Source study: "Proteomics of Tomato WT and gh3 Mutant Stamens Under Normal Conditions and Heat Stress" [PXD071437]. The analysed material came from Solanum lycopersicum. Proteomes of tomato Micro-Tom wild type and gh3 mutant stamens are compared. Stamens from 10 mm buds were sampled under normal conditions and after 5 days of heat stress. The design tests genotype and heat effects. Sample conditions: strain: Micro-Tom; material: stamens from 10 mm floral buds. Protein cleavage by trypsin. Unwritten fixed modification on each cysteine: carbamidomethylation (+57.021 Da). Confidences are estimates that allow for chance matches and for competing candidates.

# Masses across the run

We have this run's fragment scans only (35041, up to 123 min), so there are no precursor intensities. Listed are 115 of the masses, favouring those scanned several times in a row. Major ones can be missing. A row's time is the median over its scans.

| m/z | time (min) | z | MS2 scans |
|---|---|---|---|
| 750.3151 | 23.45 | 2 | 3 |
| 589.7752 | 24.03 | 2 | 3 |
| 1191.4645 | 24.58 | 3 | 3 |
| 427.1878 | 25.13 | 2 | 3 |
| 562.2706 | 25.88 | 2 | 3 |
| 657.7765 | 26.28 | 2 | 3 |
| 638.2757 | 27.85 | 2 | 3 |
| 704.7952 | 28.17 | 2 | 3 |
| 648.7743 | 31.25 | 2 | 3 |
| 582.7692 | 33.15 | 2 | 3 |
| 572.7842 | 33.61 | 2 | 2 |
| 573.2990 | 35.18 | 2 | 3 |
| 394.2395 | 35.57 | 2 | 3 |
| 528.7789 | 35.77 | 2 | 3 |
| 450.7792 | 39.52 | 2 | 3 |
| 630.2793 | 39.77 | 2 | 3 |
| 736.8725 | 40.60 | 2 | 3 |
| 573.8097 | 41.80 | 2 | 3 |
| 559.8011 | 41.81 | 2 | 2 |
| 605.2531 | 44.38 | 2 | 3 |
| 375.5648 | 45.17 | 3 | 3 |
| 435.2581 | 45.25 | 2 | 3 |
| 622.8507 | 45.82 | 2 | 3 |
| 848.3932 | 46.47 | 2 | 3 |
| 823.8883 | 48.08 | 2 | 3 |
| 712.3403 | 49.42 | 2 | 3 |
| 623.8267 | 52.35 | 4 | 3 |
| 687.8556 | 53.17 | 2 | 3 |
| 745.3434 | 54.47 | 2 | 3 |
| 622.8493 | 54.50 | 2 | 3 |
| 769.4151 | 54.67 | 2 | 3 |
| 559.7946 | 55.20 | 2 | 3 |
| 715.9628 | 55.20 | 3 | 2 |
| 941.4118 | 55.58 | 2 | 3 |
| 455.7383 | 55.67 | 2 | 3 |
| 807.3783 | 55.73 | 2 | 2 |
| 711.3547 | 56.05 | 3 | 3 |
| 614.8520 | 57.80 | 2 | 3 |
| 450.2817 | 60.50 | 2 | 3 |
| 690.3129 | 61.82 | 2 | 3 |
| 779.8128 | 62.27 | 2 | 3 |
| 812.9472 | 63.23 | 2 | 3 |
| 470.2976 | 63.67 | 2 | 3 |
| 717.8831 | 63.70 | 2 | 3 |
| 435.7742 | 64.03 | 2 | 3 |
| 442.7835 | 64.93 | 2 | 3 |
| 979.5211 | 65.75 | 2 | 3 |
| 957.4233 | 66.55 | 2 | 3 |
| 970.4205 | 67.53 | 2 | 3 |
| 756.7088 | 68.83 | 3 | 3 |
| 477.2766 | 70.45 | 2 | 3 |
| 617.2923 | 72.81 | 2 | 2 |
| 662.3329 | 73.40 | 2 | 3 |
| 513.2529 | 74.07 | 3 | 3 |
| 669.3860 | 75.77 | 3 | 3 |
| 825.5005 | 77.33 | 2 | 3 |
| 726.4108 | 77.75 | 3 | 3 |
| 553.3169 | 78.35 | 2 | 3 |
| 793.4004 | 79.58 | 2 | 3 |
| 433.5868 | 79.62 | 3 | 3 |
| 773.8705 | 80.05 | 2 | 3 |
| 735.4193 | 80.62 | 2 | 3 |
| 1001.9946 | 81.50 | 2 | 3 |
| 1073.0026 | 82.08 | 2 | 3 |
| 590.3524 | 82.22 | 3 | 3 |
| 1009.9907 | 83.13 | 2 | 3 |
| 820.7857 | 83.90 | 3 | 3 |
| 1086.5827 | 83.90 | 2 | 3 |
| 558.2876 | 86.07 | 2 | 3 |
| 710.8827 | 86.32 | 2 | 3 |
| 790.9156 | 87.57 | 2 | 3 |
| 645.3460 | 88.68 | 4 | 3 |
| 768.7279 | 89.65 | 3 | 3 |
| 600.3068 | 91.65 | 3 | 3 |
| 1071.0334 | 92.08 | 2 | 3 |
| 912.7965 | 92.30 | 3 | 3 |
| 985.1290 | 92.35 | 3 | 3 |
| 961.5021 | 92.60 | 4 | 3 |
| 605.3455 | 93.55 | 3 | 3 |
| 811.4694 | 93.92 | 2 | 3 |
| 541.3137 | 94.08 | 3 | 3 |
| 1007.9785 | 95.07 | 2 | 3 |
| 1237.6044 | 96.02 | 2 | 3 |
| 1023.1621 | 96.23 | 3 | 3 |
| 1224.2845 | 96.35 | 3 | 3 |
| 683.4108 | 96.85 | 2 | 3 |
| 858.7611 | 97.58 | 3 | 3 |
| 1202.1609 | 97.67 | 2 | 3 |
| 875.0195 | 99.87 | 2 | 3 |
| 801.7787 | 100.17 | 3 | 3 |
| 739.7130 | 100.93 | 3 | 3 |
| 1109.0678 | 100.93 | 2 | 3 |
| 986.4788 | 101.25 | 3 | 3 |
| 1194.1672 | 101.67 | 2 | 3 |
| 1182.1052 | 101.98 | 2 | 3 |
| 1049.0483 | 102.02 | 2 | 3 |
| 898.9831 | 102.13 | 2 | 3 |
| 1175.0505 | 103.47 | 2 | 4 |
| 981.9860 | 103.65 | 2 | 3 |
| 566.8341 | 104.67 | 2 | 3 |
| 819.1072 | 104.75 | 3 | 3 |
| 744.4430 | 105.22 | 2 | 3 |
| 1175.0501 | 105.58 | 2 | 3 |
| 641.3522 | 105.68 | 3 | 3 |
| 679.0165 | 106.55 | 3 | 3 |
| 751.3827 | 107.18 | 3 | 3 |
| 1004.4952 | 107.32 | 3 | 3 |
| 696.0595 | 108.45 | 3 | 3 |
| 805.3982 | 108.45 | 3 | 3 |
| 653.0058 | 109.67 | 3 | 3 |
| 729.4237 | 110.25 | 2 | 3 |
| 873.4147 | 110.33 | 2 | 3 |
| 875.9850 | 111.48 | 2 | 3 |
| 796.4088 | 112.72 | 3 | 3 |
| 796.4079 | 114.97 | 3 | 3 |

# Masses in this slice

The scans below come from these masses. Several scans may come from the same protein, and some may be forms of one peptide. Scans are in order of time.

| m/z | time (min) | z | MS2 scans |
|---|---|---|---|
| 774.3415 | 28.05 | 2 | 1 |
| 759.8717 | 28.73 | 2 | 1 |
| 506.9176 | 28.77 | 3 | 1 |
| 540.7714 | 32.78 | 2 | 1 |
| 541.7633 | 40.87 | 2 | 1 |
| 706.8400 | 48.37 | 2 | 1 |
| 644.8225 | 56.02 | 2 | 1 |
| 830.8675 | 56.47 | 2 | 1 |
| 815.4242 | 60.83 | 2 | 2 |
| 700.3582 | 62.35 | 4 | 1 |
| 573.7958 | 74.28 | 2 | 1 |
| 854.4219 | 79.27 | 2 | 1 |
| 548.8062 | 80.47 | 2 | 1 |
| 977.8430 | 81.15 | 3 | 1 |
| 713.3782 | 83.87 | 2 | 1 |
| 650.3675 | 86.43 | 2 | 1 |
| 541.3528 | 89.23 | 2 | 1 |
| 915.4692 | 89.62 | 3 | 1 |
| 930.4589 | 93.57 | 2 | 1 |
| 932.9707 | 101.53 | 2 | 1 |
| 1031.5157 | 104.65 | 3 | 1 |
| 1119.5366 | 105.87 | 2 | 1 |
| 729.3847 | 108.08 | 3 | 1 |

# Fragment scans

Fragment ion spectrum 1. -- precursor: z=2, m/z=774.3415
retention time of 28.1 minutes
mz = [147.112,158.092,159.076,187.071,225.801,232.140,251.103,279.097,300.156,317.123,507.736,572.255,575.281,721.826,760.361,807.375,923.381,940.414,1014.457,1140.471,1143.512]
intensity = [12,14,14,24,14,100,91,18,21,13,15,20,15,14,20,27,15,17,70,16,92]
Peak labels: no assignments
Interpretation: unknown

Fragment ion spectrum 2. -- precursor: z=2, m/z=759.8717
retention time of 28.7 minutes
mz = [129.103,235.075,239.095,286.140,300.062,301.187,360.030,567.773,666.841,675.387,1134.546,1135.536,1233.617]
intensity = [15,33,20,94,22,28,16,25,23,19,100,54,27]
Peak labels: y6 675.387 | y10 1134.546 | y10++ 567.773 | y11 1233.617 | y12++ 666.841 | b3 286.140
Interpretation: ADVVSQDEKESGVR
Confidence: 90%
Other possibilities: none in contention

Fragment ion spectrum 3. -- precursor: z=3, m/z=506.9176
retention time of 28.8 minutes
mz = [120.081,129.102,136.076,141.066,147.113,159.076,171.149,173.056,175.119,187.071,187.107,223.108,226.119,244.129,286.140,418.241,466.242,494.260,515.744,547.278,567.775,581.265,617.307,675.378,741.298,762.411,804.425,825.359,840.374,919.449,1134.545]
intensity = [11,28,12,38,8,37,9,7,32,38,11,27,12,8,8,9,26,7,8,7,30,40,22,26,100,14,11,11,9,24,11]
The same neutral mass as scan 2, in a different charge state and at about the same time. The peaks in common include scan 2's b3, y6, y10 and y10++.
Peak labels: y1 175.119 | y4 418.241 | y5 547.278 | y6 675.378 | y7 804.425 | y8 919.449 | y10 1134.545 | y10++ 567.775 | y11++ 617.307 | b2 187.071 | b3 286.140 | y9-NH3++ 515.744 | a2 159.076 | internal-VS 187.107 | internal-SGV-H2O 226.119 | internal-SGV 244.129
Interpretation: ADVVSQDEKESGVR
Confidence: 99%
Other possibilities: none in contention

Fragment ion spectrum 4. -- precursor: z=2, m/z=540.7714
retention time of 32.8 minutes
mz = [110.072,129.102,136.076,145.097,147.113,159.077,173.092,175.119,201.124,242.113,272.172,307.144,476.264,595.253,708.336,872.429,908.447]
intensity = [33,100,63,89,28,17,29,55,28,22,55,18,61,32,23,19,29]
Peak labels: y1 147.113 | y2 307.144 | y5 595.253 | y6 708.336 | y8 908.447 | b2 173.092 | y1-H2O 129.102 | b3-H2O 242.113 | a2 145.097
Interpretation: TASLISNSCK
Confidence: 99%
Other possibilities: none in contention

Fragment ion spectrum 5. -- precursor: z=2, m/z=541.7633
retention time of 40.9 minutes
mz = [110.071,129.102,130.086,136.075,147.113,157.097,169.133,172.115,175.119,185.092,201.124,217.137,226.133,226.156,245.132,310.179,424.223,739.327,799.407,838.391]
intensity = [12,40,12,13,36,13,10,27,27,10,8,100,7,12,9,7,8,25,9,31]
Peak labels: y1 147.113 | y2 310.179 | y3 424.223 | y6 739.327 | y7 838.391 | b2 245.132 | y1-H2O 129.102 | y1-NH3 130.086 | a2 217.137 | internal-VG 157.097 | imm(Y) 136.075
Interpretation: MIVGEENYK
Confidence: 95%
Other possibilities: none in contention

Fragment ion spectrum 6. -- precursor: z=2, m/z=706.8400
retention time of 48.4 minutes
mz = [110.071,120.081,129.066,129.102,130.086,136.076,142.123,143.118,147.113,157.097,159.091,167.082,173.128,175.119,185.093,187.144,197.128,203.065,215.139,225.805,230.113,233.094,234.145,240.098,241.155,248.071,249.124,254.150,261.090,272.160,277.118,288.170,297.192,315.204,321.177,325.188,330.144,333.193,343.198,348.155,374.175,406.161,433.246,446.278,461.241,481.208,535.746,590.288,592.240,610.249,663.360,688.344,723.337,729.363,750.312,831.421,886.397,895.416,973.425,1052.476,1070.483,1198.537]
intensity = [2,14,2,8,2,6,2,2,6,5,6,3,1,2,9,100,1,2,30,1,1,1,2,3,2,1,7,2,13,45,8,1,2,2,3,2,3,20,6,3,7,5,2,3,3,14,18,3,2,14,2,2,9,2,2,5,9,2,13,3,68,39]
Peak labels: y1 147.113 | y2 234.145 | y3 321.177 | y4 481.208 | y5 610.249 | y6 723.337 | y7 886.397 | y8 973.425 | y9 1070.483 | y9++ 535.746 | y11 1198.537 | b2 215.139 | b3 272.160 | b4 343.198 | y1-H2O 129.102 | y1-NH3 130.086 | y5-H2O 592.240 | y9-H2O 1052.476 | b2-H2O 197.128 | b3-H2O 254.150 | b4-H2O 325.188 | a2 187.144 | a4 315.204 | internal-GA 129.066 | internal-PS-CO 157.097 | internal-PS-H2O 167.082 | internal-PS 185.093 | internal-CS 248.071 | internal-PSY-H2O 330.144 | internal-PSY 348.155 | internal-PSYI 461.241 | internal-PSYIEC 750.312 | imm(Y) 136.076
Interpretation: TIGAPSYIECSSK
Confidence: 99%
Other possibilities: none in contention

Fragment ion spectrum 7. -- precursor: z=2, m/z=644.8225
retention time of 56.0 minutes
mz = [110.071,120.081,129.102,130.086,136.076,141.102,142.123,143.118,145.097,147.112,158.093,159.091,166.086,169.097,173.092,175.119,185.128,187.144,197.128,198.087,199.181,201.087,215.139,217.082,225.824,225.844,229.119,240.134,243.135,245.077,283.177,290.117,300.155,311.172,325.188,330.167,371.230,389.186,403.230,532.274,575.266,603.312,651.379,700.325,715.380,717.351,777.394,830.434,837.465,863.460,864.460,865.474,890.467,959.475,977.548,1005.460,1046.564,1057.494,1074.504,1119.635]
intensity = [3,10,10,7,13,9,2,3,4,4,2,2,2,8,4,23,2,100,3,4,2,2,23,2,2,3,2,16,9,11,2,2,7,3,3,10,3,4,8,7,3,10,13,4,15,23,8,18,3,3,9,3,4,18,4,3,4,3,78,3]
Peak labels: y1 175.119 | y3 403.230 | y4 532.274 | y5 603.312 | y6 717.351 | y7 830.434 | y8 959.475 | y9 1074.504 | b2 215.139 | b3 330.167 | y1-NH3 158.093 | y6-NH3 700.325 | y9-NH3 1057.494 | b2-H2O 197.128 | a2 187.144 | internal-AE-CO 173.092 | internal-AE 201.087 | internal-DE-CO 217.082 | internal-ID 229.119 | internal-EL 243.135 | internal-DE 245.077
Interpretation: TIDELNAELDR
Confidence: 99%
Other possibilities: none in contention

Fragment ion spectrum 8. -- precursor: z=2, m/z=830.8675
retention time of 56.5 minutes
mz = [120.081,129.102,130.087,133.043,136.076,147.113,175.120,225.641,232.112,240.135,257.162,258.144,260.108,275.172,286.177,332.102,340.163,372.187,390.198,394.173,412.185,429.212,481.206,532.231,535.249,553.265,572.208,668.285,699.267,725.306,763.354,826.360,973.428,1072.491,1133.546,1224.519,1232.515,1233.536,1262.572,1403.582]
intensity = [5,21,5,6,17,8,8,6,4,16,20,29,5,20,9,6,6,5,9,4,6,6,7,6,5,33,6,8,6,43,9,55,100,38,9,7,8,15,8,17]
Peak labels: y1 147.113 | y2 275.172 | y3 390.198 | y4 553.265 | y5 668.285 | y6 725.306 | y7 826.360 | y8 973.428 | y9 1072.491 | y10 1232.515 | y12 1403.582 | b3 258.144 | b5 429.212 | y1-H2O 129.102 | y1-NH3 130.087 | y2-H2O 257.162 | y3-H2O 372.187 | y4-H2O 535.249 | b3-H2O 240.135 | b5-NH3 412.185 | b6-NH3 572.208 | internal-CV-CO 232.112 | internal-CV 260.108 | internal-GNC 332.102 | imm(F) 120.081 | imm(C(cam)) 133.043 | imm(Y) 136.076
Interpretation: GSLGNCVFTGDYDQK
Confidence: 99%
Other possibilities: none in contention

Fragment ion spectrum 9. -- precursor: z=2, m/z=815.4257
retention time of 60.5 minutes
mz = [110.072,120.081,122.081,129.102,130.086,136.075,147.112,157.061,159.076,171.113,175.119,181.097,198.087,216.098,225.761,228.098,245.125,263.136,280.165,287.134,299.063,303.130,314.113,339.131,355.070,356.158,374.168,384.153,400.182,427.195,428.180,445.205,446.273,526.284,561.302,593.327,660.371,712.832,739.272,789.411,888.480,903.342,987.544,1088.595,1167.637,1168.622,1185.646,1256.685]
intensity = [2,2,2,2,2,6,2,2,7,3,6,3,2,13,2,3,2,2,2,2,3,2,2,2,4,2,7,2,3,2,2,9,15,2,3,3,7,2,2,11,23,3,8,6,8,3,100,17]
Peak labels: y1 175.119 | y4 446.273 | y5 561.302 | y6 660.371 | y7 789.411 | y8 888.480 | y9 987.544 | y10 1088.595 | y11 1185.646 | y11++ 593.327 | y12 1256.685 | b2 159.076 | b4 374.168 | b5 445.205 | y11-H2O 1167.637 | y11-NH3 1168.622 | b3-H2O 228.098 | b4-H2O 356.158 | b5-H2O 427.195 | b5-NH3 428.180 | internal-LG 171.113 | internal-SQ-H2O 198.087 | internal-SQ 216.098 | internal-SQA 287.134 | internal-SSQ 303.130 | internal-PTVVE 526.284
Interpretation: ASSQAPTVVEVDLGTR
Confidence: 99%
Other possibilities: none in contention

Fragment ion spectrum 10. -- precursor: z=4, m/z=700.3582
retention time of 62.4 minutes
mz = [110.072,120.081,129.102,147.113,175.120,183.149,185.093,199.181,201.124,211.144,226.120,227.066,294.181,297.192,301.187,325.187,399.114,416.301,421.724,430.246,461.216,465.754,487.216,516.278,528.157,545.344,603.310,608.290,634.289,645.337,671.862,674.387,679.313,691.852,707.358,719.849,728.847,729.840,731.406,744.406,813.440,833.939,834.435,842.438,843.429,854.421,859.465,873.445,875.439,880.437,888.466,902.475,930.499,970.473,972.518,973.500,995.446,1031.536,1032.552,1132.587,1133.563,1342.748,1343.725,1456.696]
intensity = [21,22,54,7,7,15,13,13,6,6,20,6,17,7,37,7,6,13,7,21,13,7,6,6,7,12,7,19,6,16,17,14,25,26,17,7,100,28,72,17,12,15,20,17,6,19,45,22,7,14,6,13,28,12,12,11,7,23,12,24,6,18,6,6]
Peak labels: y1 147.113 | y3 416.301 | y4 545.344 | y5 674.387 | y6 731.406 | y7 859.465 | y8 930.499 | y8++ 465.754 | y9 1031.536 | y9++ 516.278 | y10 1132.587 | y12 1342.748 | y12++ 671.862 | y17++ 902.475 | b4 487.216 | b5 634.289 | b7 880.437 | b8 995.446 | b12++ 679.313 | b13 1456.696 | b13++ 728.847 | b18++ 970.473 | y1-H2O 129.102 | y7-NH3 842.438 | y7-NH3++ 421.724 | b13-H2O++ 719.849 | b16-H2O++ 875.439 | internal-PI-CO 183.149 | internal-PI 211.144 | internal-PGA 226.120 | internal-PGAV 325.187 | imm(H) 110.072 | imm(F) 120.081
Interpretation: DDKQFFVDHPGAVPITTAQGEELRK
Confidence: 99%
Other possibilities: none in contention

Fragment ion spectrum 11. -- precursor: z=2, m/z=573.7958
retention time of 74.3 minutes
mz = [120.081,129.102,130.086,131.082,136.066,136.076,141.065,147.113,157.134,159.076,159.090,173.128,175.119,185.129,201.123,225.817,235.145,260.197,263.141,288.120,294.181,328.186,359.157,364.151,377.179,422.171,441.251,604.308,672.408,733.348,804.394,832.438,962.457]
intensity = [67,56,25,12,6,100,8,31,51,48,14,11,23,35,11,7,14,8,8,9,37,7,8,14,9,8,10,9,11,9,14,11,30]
Peak labels: y1 147.113 | y2 294.181 | y3 441.251 | y4 604.308 | y5 733.348 | y6 804.394 | y8 962.457 | b2 185.129 | y1-H2O 129.102 | y1-NH3 130.086 | a2 157.134 | internal-AS-CO 131.082 | internal-AS-H2O 141.065 | internal-AS 159.076 | internal-SAAE 359.157 | internal-AEY 364.151 | imm(F) 120.081 | imm(Y) 136.076
Interpretation: LASAAEYFFK
Confidence: 99%
Other possibilities: none in contention

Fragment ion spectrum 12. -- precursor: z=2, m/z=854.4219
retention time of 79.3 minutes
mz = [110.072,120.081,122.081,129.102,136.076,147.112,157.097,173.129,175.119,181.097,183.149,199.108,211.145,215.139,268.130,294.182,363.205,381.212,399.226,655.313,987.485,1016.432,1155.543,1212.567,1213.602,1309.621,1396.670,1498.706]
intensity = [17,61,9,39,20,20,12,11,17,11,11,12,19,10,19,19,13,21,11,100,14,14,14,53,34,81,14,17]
Peak labels: y1 147.112 | y2 294.182 | y10 1212.567 | y11 1309.621 | y11++ 655.313 | b2 211.145 | b4 399.226 | y1-H2O 129.102 | b4-H2O 381.212 | a2 183.149 | internal-PT-H2O 181.097 | internal-PT 199.108 | imm(F) 120.081
Interpretation: LPTSPPETMTVEMFK
Confidence: 90%
Other possibilities: none in contention

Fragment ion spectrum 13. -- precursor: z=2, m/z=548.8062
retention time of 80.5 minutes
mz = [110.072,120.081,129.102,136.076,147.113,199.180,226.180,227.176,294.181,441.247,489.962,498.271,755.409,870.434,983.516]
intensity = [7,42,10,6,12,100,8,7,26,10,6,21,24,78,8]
Peak labels: y1 147.113 | y2 294.181 | y3 441.247 | y4 498.271 | y7 755.409 | y8 870.434 | y9 983.516 | b2 227.176 | y1-H2O 129.102 | a2 199.180 | imm(F) 120.081
Interpretation: LIDGSLGFFK
Confidence: 99%
Other possibilities: none in contention

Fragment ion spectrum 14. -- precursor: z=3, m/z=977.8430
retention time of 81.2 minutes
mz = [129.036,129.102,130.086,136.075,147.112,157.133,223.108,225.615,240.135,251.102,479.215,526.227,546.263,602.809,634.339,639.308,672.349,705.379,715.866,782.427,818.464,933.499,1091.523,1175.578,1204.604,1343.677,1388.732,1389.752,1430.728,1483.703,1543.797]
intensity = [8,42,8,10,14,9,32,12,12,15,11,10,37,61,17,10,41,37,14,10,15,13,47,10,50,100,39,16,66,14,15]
Peak labels: y1 147.112 | y6 634.339 | y7 705.379 | y8 818.464 | y9 933.499 | y11 1175.578 | y13 1343.677 | y13++ 672.349 | y14 1430.728 | y14++ 715.866 | y15 1543.797 | b2 251.102 | b4 479.215 | b9 1091.523 | b9++ 546.263 | b10 1204.604 | b10++ 602.809 | b12 1388.732 | y1-H2O 129.102 | y1-NH3 130.086 | a2 223.108 | internal-PANQD 526.227 | internal-PANQDI 639.308 | imm(Y) 136.075
Interpretation: SYVEKPNCIILAISPANQDIATSDAIK
Confidence: 99%
Other possibilities: none in contention

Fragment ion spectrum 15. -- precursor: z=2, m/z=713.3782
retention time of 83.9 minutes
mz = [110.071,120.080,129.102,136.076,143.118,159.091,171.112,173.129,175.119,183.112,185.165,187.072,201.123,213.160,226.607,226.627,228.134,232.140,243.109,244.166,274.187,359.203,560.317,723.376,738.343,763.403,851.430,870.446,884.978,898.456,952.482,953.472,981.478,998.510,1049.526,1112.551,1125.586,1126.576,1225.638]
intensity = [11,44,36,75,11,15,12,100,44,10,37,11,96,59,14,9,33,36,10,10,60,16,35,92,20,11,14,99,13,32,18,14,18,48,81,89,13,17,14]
Peak labels: y1 175.119 | y2 232.140 | y5 560.317 | y6 723.376 | y7 870.446 | y8 998.510 | y9 1112.551 | y10 1225.638 | b2 201.123 | b8 953.472 | y8-NH3 981.478 | b2-H2O 183.112 | a2 173.129 | internal-IG-CO 143.118 | internal-IG 171.112 | internal-LN 228.134 | internal-NQ 243.109 | imm(F) 120.080 | imm(Y) 136.076
Interpretation: SLLNQFYSQIGR
Confidence: 99%
Other possibilities: none in contention

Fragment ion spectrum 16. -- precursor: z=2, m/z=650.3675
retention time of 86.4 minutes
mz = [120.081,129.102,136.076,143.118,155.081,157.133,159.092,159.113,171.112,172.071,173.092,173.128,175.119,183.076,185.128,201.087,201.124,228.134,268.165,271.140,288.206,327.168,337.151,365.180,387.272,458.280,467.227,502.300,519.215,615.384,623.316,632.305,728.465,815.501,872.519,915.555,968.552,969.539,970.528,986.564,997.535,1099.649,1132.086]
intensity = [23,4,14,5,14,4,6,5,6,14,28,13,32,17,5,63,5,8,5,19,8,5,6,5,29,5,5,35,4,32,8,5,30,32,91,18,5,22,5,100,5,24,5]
Peak labels: y1 175.119 | y2 288.206 | y3 387.272 | y4 502.300 | y5 615.384 | y6 728.465 | y7 815.501 | y8 872.519 | y9 986.564 | y10 1099.649 | b2 201.087 | y9-H2O 968.552 | y9-NH3 969.539 | b2-H2O 183.076 | b5-H2O 467.227 | a2 173.092 | internal-AL-CO 157.133 | internal-NG 172.071 | internal-SL-CO 173.128 | internal-AL 185.128 | internal-SL 201.124 | internal-LN 228.134
Interpretation: EALNGSLLDVLR
Confidence: 99%
Other possibilities: none in contention

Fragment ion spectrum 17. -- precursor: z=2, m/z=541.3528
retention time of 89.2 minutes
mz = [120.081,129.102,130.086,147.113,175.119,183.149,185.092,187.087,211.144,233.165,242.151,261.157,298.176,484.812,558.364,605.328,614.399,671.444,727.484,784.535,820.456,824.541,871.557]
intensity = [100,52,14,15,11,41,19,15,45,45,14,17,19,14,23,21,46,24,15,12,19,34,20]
Peak labels: y1 147.113 | y2 261.157 | y5 558.364 | y6 671.444 | y7 784.535 | y8 871.557 | y9++ 484.812 | b2 211.144 | b3 298.176 | y1-H2O 129.102 | y1-NH3 130.086 | a2 183.149
Interpretation: IPSIIALINK
Confidence: 99%
Other possibilities: none in contention

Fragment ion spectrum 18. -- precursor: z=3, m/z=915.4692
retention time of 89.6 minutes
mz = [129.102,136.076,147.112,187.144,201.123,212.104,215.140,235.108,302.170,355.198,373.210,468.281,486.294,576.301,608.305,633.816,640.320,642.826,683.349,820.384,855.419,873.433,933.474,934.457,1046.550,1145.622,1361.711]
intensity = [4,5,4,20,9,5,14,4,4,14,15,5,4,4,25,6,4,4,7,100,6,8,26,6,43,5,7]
Peak labels: y1 147.112 | y5 608.305 | y7 820.384 | y8 933.474 | y9 1046.550 | y10 1145.622 | y12 1361.711 | b2 215.140 | b3 302.170 | b4 373.210 | b5 486.294 | b9 873.433 | y1-H2O 129.102 | b4-H2O 355.198 | b5-H2O 468.281 | b9-H2O 855.419 | a2 187.144 | internal-IS 201.123 | internal-NP 212.104
Interpretation: TISALTDGNPNVTVESVILPDGEQFK
Confidence: 90%
Other possibilities: none in contention

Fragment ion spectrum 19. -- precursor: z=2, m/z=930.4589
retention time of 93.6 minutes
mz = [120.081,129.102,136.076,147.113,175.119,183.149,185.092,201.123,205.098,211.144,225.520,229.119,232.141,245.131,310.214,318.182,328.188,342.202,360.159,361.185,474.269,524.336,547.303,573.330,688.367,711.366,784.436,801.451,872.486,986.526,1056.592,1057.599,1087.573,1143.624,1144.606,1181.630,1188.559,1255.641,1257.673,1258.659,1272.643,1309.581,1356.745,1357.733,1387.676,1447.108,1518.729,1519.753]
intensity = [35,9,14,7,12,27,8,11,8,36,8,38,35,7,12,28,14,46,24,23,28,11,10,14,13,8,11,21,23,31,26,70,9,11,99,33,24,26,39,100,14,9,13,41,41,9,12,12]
Peak labels: y1 175.119 | y2 232.141 | y3 361.185 | y4 474.269 | y5 573.330 | y6 688.367 | y7 801.451 | y8 872.486 | y9 986.526 | y10 1087.573 | y11 1144.606 | y12 1272.643 | y13 1387.676 | y14 1518.729 | b2 229.119 | b3 342.202 | y12-NH3 1255.641 | a2 201.123 | internal-LM 245.131 | internal-LDV 328.188 | internal-DLM 360.159
Interpretation: LDLMDQGTNALDVLEGR
Confidence: 99%
Other possibilities: none in contention
Another precursor seems to contribute: FGSPLVNSPEVAIIAMGR (2+), giving b2 205.098 | y5 547.303 | y10 1056.592 | y11 1143.624 | y12 1257.673

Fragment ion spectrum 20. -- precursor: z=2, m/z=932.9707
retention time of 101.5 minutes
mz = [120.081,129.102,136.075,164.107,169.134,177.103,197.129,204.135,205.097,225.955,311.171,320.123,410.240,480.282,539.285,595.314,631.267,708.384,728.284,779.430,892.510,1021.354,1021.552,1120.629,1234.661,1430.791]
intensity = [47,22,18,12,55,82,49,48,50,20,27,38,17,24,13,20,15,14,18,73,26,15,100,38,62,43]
Peak labels: y2 204.135 | y4 480.282 | y5 595.314 | y6 708.384 | y7 779.430 | y8 892.510 | y9 1021.552 | y10 1120.629 | y11 1234.661 | y13 1430.791 | b2 205.097 | b3 320.123 | b6 631.267 | y1-H2O 129.102 | b7-NH3 728.284 | a2 177.103 | internal-PV-CO 169.134 | internal-PV 197.129 | internal-PVN 311.171 | internal-PVNV 410.240 | internal-PVNVE 539.285 | imm(F) 120.081 | imm(Y) 136.075
Interpretation: GFDDPVNVEIALDYLGK
Confidence: 99%
Other possibilities: none in contention

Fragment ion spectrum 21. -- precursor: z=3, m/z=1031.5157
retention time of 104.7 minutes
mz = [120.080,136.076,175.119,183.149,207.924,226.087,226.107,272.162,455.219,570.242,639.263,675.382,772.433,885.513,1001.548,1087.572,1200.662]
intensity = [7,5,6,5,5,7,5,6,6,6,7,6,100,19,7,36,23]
Peak labels: y1 175.119 | y6 675.382 | y7 772.433 | y8 885.513 | y10 1087.572 | y11 1200.662 | b3 272.162 | internal-PLEDD 570.242 | imm(F) 120.080
Interpretation: GITINTFQDFPLEDDSVISDIPTVSNVR
Confidence: 90%
Other possibilities: none in contention

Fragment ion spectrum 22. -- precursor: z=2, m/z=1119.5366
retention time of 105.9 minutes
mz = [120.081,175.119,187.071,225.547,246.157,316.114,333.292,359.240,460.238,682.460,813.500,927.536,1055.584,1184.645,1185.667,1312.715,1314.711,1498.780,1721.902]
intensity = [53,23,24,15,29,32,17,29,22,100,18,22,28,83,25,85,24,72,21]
Peak labels: y1 175.119 | y2 246.157 | y3 359.240 | y6 682.460 | y7 813.500 | y8 927.536 | y10 1184.645 | y11 1312.715 | y12 1498.780 | b2 187.071 | b3 316.114 | imm(F) 120.081
Interpretation: DAEFFEWQEQNMPLLLAR as its M+1 isotope
Confidence: 99%
Other possibilities: none in contention

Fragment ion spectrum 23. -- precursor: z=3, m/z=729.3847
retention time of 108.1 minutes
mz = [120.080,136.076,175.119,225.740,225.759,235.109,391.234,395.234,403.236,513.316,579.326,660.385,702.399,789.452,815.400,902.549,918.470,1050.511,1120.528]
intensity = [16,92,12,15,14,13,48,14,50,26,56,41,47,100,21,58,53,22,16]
Peak labels: y1 175.119 | y4 513.316 | y5 660.385 | y7 918.470 | b6 579.326 | b8++ 395.234 | b9 902.549 | internal-YA 235.109 | imm(F) 120.080 | imm(Y) 136.076
Interpretation: HGIVTAPILYAMEEFPQLR as its M+1 isotope
Confidence: 90%
Other possibilities: none in contention

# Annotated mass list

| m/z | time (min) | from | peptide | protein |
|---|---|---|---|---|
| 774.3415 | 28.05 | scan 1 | no label | - |
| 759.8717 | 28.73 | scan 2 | ADVVSQDEKESGVR | 3-dehydroquinate synthase, chloroplastic (A0A3Q7F7L8) |
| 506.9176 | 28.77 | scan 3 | ADVVSQDEKESGVR | 3-dehydroquinate synthase, chloroplastic (A0A3Q7F7L8) |
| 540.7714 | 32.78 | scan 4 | TASLISNSCK | GPS |
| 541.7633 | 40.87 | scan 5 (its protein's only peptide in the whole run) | MIVGEENYK | Peptidase M20 dimerisation domain-containing protein (A0A3Q7GBY9) (rests on one peptide) |
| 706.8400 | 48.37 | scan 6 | TIGAPSYIECSSK | a variant or close relative of 3-dehydroquinate synthase, chloroplastic (A0A3Q7F7L8) |
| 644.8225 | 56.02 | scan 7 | TIDELNAELDR | Uncharacterized protein (A0A3Q7E8E1) |
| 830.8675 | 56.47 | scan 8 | GSLGNCVFTGDYDQK | 3-dehydroquinate synthase, chloroplastic (A0A3Q7F7L8) |
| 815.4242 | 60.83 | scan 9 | ASSQAPTVVEVDLGTR | 3-dehydroquinate synthase, chloroplastic (A0A3Q7F7L8) |
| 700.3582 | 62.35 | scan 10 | DDKQFFVDHPGAVPITTAQGEELRK | 3-dehydroquinate synthase, chloroplastic (A0A3Q7F7L8) |
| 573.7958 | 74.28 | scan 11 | LASAAEYFFK | GPS |
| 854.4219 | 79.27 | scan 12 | LPTSPPETMTVEMFK | 3-dehydroquinate synthase, chloroplastic (A0A3Q7F7L8) |
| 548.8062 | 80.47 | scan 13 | LIDGSLGFFK | Uncharacterized protein (A0A3Q7E8E1) |
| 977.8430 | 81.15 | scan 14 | SYVEKPNCIILAISPANQDIATSDAIK | Uncharacterized protein (A0A3Q7E8E1) |
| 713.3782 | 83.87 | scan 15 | SLLNQFYSQIGR | Uncharacterized protein (A0A3Q7E8E1) |
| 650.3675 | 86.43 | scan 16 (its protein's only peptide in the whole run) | EALNGSLLDVLR | Major facilitator superfamily (MFS) profile domain-containing protein (A0A3Q7HHH5) (rests on one peptide) |
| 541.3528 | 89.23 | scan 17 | IPSIIALINK | Uncharacterized protein (A0A3Q7E8E1) |
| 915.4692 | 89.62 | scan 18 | TISALTDGNPNVTVESVILPDGEQFK | 3-dehydroquinate synthase, chloroplastic (A0A3Q7F7L8) |
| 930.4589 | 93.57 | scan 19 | LDLMDQGTNALDVLEGR | Uncharacterized protein (A0A3Q7E8E1) |
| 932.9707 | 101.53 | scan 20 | GFDDPVNVEIALDYLGK | GPS |
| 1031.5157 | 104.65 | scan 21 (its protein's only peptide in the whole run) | GITINTFQDFPLEDDSVISDIPTVSNVR | BSD domain-containing protein (A0A3Q7J7R7) (rests on one peptide) |
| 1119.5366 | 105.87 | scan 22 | DAEFFEWQEQNMPLLLAR as its M+1 isotope | 3-dehydroquinate synthase, chloroplastic (A0A3Q7F7L8) |
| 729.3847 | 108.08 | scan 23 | HGIVTAPILYAMEEFPQLR as its M+1 isotope | GPS |

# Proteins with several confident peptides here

- Scans 2, 3, 6, 8, 9, 10, 12, 18 and 22: 8 peptides of 3-dehydroquinate synthase, chloroplastic (A0A3Q7F7L8) or of its close relatives.
- Scans 4, 11, 20 and 23: 4 peptides of Geranyl pyrophosphate synthase (GPS, Q1A746). These scans cover residues 103-112, 261-270, 323-341 and 347-363 of its 415 residues.
- Scans 7, 13, 14, 15, 17 and 19: 6 peptides of Uncharacterized protein (A0A3Q7E8E1). These scans cover residues 969-995, 1014-1030, 1100-1120, 1211-1220 and 1306-1317 of its 1360 residues.